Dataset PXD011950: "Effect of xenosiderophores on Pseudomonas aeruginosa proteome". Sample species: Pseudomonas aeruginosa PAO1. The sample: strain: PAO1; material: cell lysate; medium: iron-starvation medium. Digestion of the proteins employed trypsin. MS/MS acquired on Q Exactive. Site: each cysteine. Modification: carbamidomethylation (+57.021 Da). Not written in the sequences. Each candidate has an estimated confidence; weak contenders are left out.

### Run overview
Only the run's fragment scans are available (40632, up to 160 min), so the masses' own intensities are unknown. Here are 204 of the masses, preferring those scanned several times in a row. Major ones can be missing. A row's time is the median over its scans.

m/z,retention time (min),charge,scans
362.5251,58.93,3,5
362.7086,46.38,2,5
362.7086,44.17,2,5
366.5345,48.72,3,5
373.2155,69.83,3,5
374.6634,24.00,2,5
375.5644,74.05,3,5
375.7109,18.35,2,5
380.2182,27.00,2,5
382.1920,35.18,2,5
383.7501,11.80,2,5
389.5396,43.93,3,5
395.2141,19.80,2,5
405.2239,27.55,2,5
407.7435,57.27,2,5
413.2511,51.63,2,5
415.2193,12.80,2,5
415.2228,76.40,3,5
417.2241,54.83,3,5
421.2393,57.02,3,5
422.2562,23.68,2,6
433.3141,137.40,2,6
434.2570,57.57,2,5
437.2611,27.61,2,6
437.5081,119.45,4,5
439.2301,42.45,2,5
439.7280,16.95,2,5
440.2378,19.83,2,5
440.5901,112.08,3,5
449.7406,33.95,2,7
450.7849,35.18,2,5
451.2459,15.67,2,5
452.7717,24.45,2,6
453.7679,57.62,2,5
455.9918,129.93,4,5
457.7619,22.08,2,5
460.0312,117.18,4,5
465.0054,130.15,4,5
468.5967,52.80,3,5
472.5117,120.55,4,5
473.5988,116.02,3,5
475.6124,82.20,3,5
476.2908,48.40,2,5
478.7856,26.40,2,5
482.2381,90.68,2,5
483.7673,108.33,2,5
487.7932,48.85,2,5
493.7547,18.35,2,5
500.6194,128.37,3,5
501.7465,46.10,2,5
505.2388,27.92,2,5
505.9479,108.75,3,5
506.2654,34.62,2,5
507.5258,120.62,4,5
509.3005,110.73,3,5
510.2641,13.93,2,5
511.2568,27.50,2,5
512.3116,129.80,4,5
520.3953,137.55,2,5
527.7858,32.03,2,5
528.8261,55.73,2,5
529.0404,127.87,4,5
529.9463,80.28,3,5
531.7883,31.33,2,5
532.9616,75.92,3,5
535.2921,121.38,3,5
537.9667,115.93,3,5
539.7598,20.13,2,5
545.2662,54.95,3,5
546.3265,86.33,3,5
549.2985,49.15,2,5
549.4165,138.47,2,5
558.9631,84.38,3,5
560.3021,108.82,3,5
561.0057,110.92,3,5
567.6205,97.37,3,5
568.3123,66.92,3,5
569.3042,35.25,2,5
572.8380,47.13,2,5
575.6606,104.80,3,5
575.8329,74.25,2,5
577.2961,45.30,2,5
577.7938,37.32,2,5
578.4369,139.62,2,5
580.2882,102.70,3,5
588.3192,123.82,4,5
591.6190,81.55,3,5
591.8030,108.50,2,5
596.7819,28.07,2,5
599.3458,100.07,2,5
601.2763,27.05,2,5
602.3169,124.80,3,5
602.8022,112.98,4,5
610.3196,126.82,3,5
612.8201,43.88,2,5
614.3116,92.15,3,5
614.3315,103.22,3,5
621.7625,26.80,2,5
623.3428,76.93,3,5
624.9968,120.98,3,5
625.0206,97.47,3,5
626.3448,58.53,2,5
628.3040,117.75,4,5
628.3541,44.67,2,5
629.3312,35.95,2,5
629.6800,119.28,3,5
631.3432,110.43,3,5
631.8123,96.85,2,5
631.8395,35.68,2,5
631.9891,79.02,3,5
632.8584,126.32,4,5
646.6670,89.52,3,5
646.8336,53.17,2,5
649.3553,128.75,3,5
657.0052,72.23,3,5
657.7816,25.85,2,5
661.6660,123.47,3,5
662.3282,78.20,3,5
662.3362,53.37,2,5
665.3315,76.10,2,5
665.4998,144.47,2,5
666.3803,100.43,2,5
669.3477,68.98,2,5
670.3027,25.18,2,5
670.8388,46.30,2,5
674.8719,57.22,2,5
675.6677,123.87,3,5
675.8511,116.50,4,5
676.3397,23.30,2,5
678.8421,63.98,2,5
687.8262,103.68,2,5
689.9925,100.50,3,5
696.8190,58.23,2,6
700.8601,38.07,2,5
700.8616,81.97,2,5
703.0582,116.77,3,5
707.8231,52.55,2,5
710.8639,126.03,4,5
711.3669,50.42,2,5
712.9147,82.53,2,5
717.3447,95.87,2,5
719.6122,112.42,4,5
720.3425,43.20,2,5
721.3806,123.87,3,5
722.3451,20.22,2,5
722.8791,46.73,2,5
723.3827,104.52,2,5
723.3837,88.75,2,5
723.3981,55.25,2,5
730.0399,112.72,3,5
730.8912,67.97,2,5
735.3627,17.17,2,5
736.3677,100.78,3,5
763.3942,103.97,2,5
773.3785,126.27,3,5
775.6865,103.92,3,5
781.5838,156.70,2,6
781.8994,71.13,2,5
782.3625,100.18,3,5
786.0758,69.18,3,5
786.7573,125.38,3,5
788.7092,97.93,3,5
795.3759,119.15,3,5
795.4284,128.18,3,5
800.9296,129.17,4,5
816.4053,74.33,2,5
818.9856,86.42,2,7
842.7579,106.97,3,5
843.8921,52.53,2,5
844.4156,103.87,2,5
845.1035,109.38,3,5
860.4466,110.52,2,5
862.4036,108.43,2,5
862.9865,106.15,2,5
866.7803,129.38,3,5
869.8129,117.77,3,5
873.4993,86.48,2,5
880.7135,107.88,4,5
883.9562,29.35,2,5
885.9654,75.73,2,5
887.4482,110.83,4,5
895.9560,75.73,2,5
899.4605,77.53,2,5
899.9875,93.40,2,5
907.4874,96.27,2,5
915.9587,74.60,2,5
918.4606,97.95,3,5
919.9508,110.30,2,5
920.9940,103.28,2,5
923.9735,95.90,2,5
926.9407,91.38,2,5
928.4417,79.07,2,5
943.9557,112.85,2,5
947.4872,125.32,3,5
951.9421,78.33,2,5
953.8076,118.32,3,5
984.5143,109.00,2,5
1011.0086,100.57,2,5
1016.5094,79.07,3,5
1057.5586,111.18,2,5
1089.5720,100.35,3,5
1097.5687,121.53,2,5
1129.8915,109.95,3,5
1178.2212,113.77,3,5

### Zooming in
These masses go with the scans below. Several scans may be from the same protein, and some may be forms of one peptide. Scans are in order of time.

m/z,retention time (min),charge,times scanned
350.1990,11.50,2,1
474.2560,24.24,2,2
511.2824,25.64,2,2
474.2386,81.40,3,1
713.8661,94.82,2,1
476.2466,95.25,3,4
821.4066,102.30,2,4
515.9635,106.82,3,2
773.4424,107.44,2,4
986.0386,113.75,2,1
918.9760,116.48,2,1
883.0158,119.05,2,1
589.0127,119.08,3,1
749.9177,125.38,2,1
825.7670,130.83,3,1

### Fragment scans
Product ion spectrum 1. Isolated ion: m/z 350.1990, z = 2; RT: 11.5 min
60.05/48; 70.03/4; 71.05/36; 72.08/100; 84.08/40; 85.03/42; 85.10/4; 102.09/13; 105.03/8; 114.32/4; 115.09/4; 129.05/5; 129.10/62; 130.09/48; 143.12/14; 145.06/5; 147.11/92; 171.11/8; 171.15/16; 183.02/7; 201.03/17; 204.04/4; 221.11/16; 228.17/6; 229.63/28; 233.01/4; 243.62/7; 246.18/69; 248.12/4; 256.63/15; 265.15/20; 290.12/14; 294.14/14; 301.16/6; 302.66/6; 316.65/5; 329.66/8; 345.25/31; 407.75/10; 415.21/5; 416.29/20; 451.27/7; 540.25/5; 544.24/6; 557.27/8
Possible sequences: unknown

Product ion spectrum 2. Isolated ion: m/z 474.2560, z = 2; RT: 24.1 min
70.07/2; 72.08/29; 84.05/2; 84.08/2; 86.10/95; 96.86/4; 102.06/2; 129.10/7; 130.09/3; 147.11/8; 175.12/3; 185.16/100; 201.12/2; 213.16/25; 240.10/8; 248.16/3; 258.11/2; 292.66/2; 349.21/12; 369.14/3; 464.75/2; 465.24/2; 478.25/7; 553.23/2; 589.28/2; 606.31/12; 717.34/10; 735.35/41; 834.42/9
Possible sequences:
#1 LVEQETTK [0.99]
Source protein: Aromatic-amino-acid aminotransferase (phhC, P43336)
Marked peaks:
Imm-V 72.08
Imm-E-H2O 84.05
Imm-K-NH3 84.08
Imm-L/I 86.10
Imm-E 102.06
y1-H2O 129.10
y1-NH3 130.09
y1 147.11
a2 185.16
b2 213.16
internal-EQ-H2O 240.10
y2 248.16
internal-EQ 258.11
y3 349.21
y4 478.25
y5-NH3 589.28
y5 606.31
y6-H2O 717.34
y6 735.35
y7 834.42

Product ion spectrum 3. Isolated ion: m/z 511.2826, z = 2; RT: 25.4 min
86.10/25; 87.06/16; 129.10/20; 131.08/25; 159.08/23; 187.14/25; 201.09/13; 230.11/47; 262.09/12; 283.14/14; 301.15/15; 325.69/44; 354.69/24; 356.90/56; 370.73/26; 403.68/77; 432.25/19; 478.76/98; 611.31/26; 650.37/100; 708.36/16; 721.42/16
Possible sequences:
#1 SAAAAPLHQR [0.90]
Source protein: L-seryl-tRNA(Sec) selenium transferase (selA, Q9HV01)
Marked peaks:
Imm-L/I 86.10
a2 131.08
b2 159.08
b3 230.11
b4-H2O 283.14
b4 301.15
y5 2+ 325.69
y8 2+ 432.25
y5 650.37
y6 721.42

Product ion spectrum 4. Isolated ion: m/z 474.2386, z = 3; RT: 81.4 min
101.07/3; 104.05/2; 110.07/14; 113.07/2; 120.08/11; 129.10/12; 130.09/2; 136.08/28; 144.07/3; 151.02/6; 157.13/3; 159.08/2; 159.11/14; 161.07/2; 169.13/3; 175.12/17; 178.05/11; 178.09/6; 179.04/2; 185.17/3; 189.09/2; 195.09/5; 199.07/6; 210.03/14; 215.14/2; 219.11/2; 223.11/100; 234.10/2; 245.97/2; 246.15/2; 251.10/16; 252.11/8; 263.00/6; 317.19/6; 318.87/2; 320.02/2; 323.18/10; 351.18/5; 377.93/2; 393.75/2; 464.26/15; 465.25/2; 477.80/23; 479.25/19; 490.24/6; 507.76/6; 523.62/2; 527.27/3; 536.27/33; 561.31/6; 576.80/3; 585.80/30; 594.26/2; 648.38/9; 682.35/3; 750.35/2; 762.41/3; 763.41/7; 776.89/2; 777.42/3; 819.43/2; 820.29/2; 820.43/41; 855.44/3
Possible sequences:
#1 SYVGGHGDALFAAR [0.99]
Source protein: Aromatic-amino-acid aminotransferase (phhC, P43336)
Marked peaks:
Imm-H 110.07
Imm-F 120.08
Imm-Y 136.08
y1 175.12
internal-GH 195.09
internal-FA 219.11
a2 223.11
y2 246.15
b2 251.10
internal-GGH 252.11
y3 317.19
internal-VGGH 351.18
y4 464.26
y9 2+ 479.25
y10 2+ 507.76
y11-H2O 2+ 527.27
y11 2+ 536.27
y12-H2O 2+ 576.80
y12 2+ 585.80
y6 648.38
y7 763.41
y8 820.43

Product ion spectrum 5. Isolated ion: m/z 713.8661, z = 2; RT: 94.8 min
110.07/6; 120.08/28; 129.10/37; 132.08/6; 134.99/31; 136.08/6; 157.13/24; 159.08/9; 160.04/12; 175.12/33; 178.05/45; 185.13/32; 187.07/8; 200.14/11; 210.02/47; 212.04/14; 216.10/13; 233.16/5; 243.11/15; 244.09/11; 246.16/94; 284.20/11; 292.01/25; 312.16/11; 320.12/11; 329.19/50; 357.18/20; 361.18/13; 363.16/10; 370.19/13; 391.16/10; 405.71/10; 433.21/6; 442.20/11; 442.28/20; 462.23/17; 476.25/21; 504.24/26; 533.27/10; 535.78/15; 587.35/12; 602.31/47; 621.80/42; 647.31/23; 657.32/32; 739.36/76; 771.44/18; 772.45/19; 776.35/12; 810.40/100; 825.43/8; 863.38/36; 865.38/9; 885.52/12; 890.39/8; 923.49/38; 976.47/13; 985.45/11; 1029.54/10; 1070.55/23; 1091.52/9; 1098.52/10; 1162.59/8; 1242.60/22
Possible sequences:
#1 LAGDFIAHCLPGR [0.99]
Source protein: Aromatic-amino-acid aminotransferase (phhC, P43336)
Marked peaks:
Imm-H 110.07
Imm-F 120.08
a2 157.13
y1 175.12
b2 185.13
internal-AGD 244.09
y3-NH3 312.16
internal-GDF 320.12
y3 329.19
b4 357.18
y6 2+ 370.19
internal-AGDF 391.16
y7 2+ 405.71
internal-GDFI 433.21
y4 442.28
a5 476.25
b5 504.24
y9 2+ 535.78
y5 602.31
y11 2+ 621.80
y12 2+ 657.32
y6 739.36
y7 810.40
b8 825.43
y8 923.49
b9 985.45
y9 1070.55
y11 1242.60

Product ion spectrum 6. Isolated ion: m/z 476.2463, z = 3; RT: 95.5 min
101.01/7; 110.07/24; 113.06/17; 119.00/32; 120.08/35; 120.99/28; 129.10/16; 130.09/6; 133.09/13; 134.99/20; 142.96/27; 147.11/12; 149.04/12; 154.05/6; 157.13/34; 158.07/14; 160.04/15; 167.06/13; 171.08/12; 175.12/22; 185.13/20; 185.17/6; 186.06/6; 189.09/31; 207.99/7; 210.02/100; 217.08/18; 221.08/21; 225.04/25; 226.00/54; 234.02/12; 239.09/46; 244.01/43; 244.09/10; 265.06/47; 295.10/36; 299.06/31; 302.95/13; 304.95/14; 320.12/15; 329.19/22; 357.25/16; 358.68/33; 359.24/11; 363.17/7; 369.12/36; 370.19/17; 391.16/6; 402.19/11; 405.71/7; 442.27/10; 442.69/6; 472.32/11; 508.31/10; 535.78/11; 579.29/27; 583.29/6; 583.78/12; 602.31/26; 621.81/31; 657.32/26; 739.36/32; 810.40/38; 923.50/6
Same neutral mass as scan 5, at another charge. Recurring here: scan 5's y5, y6, y6 2+, y7, y7 2+, y9 2+, y11 2+ and y12 2+.
Possible sequences:
#1 LAGDFIAHCLPGR [0.99]
Source protein: Aromatic-amino-acid aminotransferase (phhC, P43336)
Marked peaks:
Imm-H 110.07
Imm-F 120.08
a2 157.13
y1 175.12
b2 185.13
internal-AGD 244.09
internal-GDF 320.12
y3 329.19
y6 2+ 370.19
internal-AGDF 391.16
y7 2+ 405.71
y4 442.27
y9 2+ 535.78
y5 602.31
y11 2+ 621.81
y12 2+ 657.32
y6 739.36
y7 810.40

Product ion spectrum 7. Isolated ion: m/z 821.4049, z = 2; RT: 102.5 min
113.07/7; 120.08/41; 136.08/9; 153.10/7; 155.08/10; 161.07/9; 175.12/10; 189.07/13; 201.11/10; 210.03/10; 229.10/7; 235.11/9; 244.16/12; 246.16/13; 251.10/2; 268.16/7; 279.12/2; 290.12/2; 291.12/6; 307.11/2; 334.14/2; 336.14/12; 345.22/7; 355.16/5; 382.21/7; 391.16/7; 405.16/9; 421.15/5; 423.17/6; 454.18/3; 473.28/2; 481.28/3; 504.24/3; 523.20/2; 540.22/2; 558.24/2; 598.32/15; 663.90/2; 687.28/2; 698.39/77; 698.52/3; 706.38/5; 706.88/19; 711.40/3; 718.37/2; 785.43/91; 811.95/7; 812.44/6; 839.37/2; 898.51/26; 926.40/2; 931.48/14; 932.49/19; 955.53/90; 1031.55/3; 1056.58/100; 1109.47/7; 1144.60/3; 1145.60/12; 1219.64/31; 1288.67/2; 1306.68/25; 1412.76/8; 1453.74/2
Possible sequences:
#1 GMFSYTGLSPQQVAR [0.99]
Source protein: Aromatic-amino-acid aminotransferase (phhC, P43336)
Marked peaks:
Imm-F 120.08
Imm-Y 136.08
a2 161.07
y1 175.12
b2 189.07
internal-FS 235.11
y2 246.16
internal-SY 251.10
internal-MF 279.12
b3 336.14
y3 345.22
b4-H2O 405.16
b4 423.17
y4 473.28
b6 687.28
y6 698.39
y13-H2O 2+ 718.37
y7 785.43
b8-H2O 839.37
y8 898.51
b9-H2O 926.40
y9 955.53
y10 1056.58
y11 1219.64
y12-H2O 1288.67
y12 1306.68
y13 1453.74

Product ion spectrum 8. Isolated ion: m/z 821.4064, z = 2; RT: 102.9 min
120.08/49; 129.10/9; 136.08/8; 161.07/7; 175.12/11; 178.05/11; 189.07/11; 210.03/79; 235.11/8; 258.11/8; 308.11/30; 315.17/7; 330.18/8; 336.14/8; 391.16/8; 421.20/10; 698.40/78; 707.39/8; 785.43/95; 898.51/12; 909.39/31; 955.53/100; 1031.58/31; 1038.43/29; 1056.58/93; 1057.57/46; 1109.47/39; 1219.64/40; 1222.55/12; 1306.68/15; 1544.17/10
The same precursor as scan 7 and at about the same time. Recurring here: scan 7's y1, y6, y7, y8, y9, y10, y11 and y12.
Possible sequences:
#1 GMFSYTGLSPQQVAR [0.99]
Source protein: Aromatic-amino-acid aminotransferase (phhC, P43336)
Marked peaks:
Imm-F 120.08
Imm-Y 136.08
a2 161.07
y1 175.12
b2 189.07
internal-FS 235.11
b3 336.14
y6 698.40
y7 785.43
y8 898.51
y9 955.53
y10 1056.58
y11 1219.64
y12 1306.68

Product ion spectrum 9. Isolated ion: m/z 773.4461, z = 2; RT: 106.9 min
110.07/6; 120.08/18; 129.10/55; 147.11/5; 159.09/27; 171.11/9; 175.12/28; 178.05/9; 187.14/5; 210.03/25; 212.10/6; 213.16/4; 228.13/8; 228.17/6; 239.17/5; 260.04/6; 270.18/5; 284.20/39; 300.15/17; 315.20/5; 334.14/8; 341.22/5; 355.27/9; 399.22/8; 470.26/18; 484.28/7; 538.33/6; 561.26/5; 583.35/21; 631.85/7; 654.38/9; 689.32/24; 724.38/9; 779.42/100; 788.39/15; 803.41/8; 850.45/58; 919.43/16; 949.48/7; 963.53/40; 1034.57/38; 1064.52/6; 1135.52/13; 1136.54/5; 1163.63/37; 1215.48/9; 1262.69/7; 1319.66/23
Possible sequences:
#1 IGLVEALAPHGLAER [0.90]
Source protein: Aromatic-amino-acid aminotransferase (phhC, P43336)
Marked peaks:
Imm-H 110.07
b2 171.11
y1 175.12
internal-LV 213.16
internal-GLV 270.18
b3 284.20
internal-VEA 300.15
internal-GLVE 399.22
b6 583.35
y12 2+ 631.85
y7 779.42
y8 850.45
y9 963.53
y10 1034.57
y11 1163.63
y12 1262.69

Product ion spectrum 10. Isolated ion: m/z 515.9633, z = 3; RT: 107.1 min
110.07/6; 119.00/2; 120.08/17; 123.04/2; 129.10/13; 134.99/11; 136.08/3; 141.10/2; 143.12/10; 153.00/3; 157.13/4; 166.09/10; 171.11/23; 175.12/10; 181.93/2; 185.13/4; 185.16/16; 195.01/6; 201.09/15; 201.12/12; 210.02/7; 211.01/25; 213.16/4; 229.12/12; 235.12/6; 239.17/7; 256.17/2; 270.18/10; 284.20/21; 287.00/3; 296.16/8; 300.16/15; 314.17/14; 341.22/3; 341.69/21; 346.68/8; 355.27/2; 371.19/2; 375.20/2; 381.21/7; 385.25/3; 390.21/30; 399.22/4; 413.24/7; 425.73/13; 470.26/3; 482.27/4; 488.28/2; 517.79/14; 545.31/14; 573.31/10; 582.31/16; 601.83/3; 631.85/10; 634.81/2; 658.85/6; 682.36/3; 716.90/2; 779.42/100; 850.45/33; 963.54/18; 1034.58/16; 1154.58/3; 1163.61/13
Same neutral mass as scan 9, at another charge and at about the same time. The peaks in common include scan 9's b3, y1, y7, y8, y9, y10, y11 and y12 2+.
Possible sequences:
#1 IGLVEALAPHGLAER [0.99]
Source protein: Aromatic-amino-acid aminotransferase (phhC, P43336)
Marked peaks:
Imm-H 110.07
a2 143.12
internal-AL-CO 157.13
b2 171.11
y1 175.12
internal-AL 185.13
internal-LV-CO 185.16
internal-EA 201.09
internal-VE-CO 201.12
internal-LV 213.16
internal-VE 229.12
internal-PH 235.12
internal-GLV 270.18
b3 284.20
internal-EAL-H2O 296.16
internal-VEA 300.16
internal-EAL 314.17
y6 2+ 341.69
internal-GLAE 371.19
y3 375.20
y7-H2O 2+ 381.21
y7 2+ 390.21
internal-GLVE 399.22
internal-LVEA 413.24
y8 2+ 425.73
y9 2+ 482.27
y4 488.28
y10 2+ 517.79
y5 545.31
y11-H2O 2+ 573.31
y11 2+ 582.31
y12 2+ 631.85
y6 682.36
y14 2+ 716.90
y7 779.42
y8 850.45
y9 963.54
y10 1034.58
y11 1163.61

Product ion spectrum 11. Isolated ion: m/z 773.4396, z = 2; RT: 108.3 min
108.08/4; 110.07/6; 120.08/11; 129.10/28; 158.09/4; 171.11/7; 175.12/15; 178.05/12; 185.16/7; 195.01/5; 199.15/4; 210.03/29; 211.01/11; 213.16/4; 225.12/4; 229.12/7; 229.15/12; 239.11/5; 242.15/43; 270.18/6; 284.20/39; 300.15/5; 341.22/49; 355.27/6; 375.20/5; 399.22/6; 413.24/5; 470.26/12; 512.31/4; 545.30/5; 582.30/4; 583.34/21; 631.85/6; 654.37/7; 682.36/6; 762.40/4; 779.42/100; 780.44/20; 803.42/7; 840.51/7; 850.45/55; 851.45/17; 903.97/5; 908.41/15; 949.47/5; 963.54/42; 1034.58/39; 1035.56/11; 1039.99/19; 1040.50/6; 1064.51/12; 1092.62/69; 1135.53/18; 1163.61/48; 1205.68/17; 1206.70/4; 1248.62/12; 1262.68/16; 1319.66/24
The same neutral mass as scan 10, at another charge. Recurring here: that scan's y5, y6, y7, y8, y9, y10, y11 and y12 2+.
Possible sequences:
#1 IGLVEALAPHGLAER [0.99]
Source protein: Aromatic-amino-acid aminotransferase (phhC, P43336)
Marked peaks:
Imm-H 110.07
y1-NH3 158.09
b2 171.11
y1 175.12
internal-LV-CO 185.16
internal-LV 213.16
internal-VE 229.12
internal-GLA 242.15
internal-GLV 270.18
b3 284.20
internal-VEA 300.15
y3 375.20
internal-GLVE 399.22
internal-LVEA 413.24
b5 512.31
y5 545.30
b6 583.34
y12 2+ 631.85
y6 682.36
y7 779.42
y8 850.45
y9 963.54
y10 1034.58
y11 1163.61
y12 1262.68

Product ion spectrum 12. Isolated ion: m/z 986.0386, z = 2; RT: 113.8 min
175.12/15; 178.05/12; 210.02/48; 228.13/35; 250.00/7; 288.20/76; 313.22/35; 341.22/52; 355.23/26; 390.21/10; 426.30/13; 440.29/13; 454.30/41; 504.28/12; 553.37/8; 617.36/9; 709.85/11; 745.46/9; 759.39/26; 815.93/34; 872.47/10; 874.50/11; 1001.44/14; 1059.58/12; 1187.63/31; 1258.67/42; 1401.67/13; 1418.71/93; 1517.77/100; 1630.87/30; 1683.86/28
Possible sequences:
#1 VGALIVCAQNAEKLTDLR [0.99]
Source protein: Aromatic-amino-acid aminotransferase (phhC, P43336)
Marked peaks:
y1 175.12
b3 228.13
y2 288.20
a4 313.22
b4 341.22
internal-GALI 355.23
a5 426.30
b5 454.30
y4 504.28
b6 553.37
y5 617.36
y12 2+ 709.85
y6 745.46
y13 2+ 759.39
y14 2+ 815.93
y15 2+ 872.47
y7 874.50
y9 1059.58
y10 1187.63
y11 1258.67
y12-NH3 1401.67
y12 1418.71
y13 1517.77
y14 1630.87
b16 1683.86

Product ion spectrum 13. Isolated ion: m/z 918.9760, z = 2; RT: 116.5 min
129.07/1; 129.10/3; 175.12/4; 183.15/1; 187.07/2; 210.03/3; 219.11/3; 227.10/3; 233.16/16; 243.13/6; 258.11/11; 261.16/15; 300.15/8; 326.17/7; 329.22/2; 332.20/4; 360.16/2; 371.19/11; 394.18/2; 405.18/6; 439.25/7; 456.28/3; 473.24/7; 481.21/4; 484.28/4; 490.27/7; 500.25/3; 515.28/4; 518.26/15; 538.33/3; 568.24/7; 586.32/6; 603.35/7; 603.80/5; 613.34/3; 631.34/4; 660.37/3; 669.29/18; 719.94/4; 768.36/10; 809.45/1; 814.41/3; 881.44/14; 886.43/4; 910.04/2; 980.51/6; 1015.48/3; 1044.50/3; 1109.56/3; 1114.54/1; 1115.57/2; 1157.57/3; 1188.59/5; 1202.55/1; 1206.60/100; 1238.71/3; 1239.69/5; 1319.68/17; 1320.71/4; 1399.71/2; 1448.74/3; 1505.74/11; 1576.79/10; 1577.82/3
Possible sequences:
#1 LFAGELPEVLVTSSCSK [0.99]
Source protein: Aromatic-amino-acid aminotransferase (phhC, P43336)
Marked peaks:
internal-AG 129.07
y1-H2O 129.10
internal-GE 187.07
internal-FA 219.11
internal-PE 227.10
a2 233.16
internal-EL 243.13
internal-AGE 258.11
b2 261.16
internal-GEL 300.15
internal-PEV 326.17
b3 332.20
internal-AGEL 371.19
y3 394.18
internal-FAGE 405.18
internal-LPEV 439.25
y4 481.21
a5 490.27
b5-H2O 500.25
b5 518.26
internal-PEVLV 538.33
y5 568.24
a6 603.35
y11 2+ 603.80
b6-H2O 613.34
b6 631.34
y6 669.29
y7 768.36
y8 881.44
y9 980.51
y10 1109.56
y11-H2O 1188.59
y11 1206.60
y12 1319.68
y13 1448.74
y14 1505.74
y15 1576.79

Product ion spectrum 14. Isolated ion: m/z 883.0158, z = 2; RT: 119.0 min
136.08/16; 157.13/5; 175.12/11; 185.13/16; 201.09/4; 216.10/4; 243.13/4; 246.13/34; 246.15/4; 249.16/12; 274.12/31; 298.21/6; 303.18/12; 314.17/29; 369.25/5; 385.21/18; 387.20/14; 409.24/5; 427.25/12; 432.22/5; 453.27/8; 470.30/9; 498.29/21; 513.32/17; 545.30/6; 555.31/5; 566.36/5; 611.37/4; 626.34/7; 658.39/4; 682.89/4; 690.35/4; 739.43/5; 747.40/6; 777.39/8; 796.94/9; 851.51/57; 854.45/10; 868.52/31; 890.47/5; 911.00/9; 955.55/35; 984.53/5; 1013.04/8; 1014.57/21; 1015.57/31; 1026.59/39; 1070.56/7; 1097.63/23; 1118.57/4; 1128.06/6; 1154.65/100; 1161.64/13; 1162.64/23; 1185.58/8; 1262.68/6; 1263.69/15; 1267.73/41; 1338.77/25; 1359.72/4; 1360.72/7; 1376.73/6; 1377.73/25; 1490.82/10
Possible sequences:
#1 LAELALGAASPLLLEQR [0.99]
Source protein: Aromatic-amino-acid aminotransferase (phhC, P43336)
Marked peaks:
a2 157.13
y1 175.12
b2 185.13
internal-AE 201.09
internal-EL 243.13
internal-LAL 298.21
y2 303.18
b3 314.17
internal-AELA 385.21
b4-H2O 409.24
b4 427.25
y3 432.22
a5 470.30
b5 498.29
y4 545.30
internal-PLLLE 566.36
b6 611.37
y5 658.39
b8 739.43
y7 868.52
y8 955.55
y9 1026.59
y10 1097.63
y11 1154.65
y12 1267.73
y13 1338.77
Probably mixed in: CLLNTFYPQLPAVAR/2 at m/z 881.97, with y2 246.15, b2 274.12, b3 387.20, y5 513.32, y8 851.51, y9 1014.57, y10 1161.64, y11 1262.68, y12 1376.73

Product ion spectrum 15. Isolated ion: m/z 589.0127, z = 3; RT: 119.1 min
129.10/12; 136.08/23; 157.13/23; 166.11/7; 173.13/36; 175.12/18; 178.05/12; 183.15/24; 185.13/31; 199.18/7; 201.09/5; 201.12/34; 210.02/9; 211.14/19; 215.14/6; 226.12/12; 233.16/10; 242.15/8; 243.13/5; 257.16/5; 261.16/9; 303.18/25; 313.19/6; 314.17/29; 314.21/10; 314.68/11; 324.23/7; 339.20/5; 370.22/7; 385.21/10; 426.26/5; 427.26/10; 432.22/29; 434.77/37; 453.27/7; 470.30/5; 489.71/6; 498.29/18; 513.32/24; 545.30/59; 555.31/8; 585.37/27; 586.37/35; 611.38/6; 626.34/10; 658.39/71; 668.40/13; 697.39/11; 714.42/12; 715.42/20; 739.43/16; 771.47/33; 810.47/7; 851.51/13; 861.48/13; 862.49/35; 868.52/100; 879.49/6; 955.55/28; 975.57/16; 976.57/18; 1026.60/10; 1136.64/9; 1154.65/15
The same neutral mass as scan 14, in a different charge state and at about the same time. Recurring here: that scan's y2, y3, y4, y5, y7, y8, y9 and y11.
Possible sequences:
#1 LAELALGAASPLLLEQR [0.99]
Source protein: Aromatic-amino-acid aminotransferase (phhC, P43336)
Marked peaks:
a2 157.13
y1 175.12
internal-PL-CO 183.15
b2 185.13
internal-AE 201.09
internal-PL 211.14
internal-EL-CO 215.14
internal-ALG 242.15
internal-EL 243.13
y2 303.18
internal-ALGA 313.19
b3 314.17
internal-PLL 324.23
internal-AELA 385.21
b4 427.26
y3 432.22
y7 2+ 434.77
a5 470.30
b5 498.29
y4 545.30
y5 658.39
b7 668.40
b8 739.43
y6 771.47
b9 810.47
y7 868.52
b10-H2O 879.49
y8 955.55
y9 1026.60
y11-H2O 1136.64
y11 1154.65

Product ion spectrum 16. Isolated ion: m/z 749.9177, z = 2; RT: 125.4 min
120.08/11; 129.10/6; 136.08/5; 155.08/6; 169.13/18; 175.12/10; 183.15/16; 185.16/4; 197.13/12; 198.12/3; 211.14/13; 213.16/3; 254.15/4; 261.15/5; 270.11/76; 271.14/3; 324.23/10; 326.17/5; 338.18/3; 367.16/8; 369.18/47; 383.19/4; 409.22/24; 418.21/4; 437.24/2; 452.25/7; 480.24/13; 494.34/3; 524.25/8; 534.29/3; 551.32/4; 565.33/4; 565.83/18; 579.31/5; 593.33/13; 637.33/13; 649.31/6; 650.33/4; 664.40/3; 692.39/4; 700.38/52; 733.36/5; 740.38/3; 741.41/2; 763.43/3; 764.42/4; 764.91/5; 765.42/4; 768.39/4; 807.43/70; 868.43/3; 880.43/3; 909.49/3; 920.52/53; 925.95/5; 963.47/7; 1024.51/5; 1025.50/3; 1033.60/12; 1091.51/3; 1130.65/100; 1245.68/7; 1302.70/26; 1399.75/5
Possible sequences:
#1 VPGDPILGLLDAYR [0.99]
Source protein: Aromatic-amino-acid aminotransferase (phhC, P43336)
Marked peaks:
Imm-Y 136.08
internal-PG 155.08
a2 169.13
y1 175.12
internal-PI-CO 183.15
b2 197.13
internal-PI 211.14
b3 254.15
internal-PGD 270.11
internal-PIL 324.23
internal-DPI 326.17
y2 338.18
internal-PGDP 367.16
b4 369.18
internal-GDPI 383.19
y3 409.22
y8-NH3 2+ 452.25
internal-PGDPI 480.24
internal-PILGL 494.34
y4 524.25
y10 2+ 565.83
b6 579.31
internal-PGDPIL 593.33
y5 637.33
a7 664.40
b7 692.39
y13 2+ 700.38
prec-NH3 2+ 741.41
y7 807.43
y8 920.52
y9 1033.60
y10 1130.65
y11 1245.68
y12 1302.70
y13 1399.75

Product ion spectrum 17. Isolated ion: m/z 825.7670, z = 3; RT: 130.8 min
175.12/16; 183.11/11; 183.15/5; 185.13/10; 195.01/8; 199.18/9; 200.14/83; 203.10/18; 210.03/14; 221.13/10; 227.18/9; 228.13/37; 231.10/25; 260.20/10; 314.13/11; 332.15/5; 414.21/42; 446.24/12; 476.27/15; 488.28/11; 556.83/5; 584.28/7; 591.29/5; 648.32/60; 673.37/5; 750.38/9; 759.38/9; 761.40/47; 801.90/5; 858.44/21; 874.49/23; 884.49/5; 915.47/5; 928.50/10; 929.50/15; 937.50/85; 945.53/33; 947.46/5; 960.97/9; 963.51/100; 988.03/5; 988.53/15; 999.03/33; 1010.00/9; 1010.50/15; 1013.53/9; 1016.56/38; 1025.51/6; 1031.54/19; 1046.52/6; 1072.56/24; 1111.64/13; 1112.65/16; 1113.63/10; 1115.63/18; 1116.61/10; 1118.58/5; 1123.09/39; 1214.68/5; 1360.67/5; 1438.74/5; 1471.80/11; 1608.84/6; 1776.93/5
Possible sequences:
#1 NLWSTPPAHGAEVVAAILGDSELK [0.99]
Source protein: Aromatic-amino-acid aminotransferase (phhC, P43336)
Marked peaks:
internal-AI 185.13
internal-IL-CO 199.18
a2 200.14
internal-IL 227.18
b2 228.13
y2 260.20
b3 414.21
y4 476.27
b5-H2O 584.28
y5 591.29
y6 648.32
y7 761.40
y8 874.49
y9-NH3 928.50
y19 2+ 937.50
y9 945.53
y20 2+ 988.03
y10 1016.56
y21 2+ 1031.54
y11 1115.63
y12 1214.68
b13 1360.67
y15 1471.80
y16 1608.84
y18 1776.93

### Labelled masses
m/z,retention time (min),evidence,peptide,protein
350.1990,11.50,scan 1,unlabelled,-
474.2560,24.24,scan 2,LVEQETTK,phhC
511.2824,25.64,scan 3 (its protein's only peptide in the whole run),SAAAAPLHQR,selA (rests on one peptide)
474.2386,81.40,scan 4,SYVGGHGDALFAAR,phhC
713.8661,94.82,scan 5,LAGDFIAHCLPGR,phhC
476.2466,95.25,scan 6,LAGDFIAHCLPGR,phhC
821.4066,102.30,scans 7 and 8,GMFSYTGLSPQQVAR,phhC
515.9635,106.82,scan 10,IGLVEALAPHGLAER,phhC
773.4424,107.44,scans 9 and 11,IGLVEALAPHGLAER,phhC
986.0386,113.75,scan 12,VGALIVCAQNAEKLTDLR,phhC
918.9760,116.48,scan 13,LFAGELPEVLVTSSCSK,phhC
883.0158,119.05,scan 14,LAELALGAASPLLLEQR,phhC
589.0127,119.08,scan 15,LAELALGAASPLLLEQR,phhC
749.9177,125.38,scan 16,VPGDPILGLLDAYR,phhC
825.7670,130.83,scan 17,NLWSTPPAHGAEVVAAILGDSELK,phhC

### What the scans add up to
- Scans 2, 4, 5, 6, 7, 8, 9, 10, 11, 12, 13, 14, 15, 16 and 17: 10 peptides of Aromatic-amino-acid aminotransferase (phhC, P43336). These scans cover residues 10-23, 58-96, 111-123, 231-247, 256-273, 282-305, 324-338 and 347-361 of its 399 residues.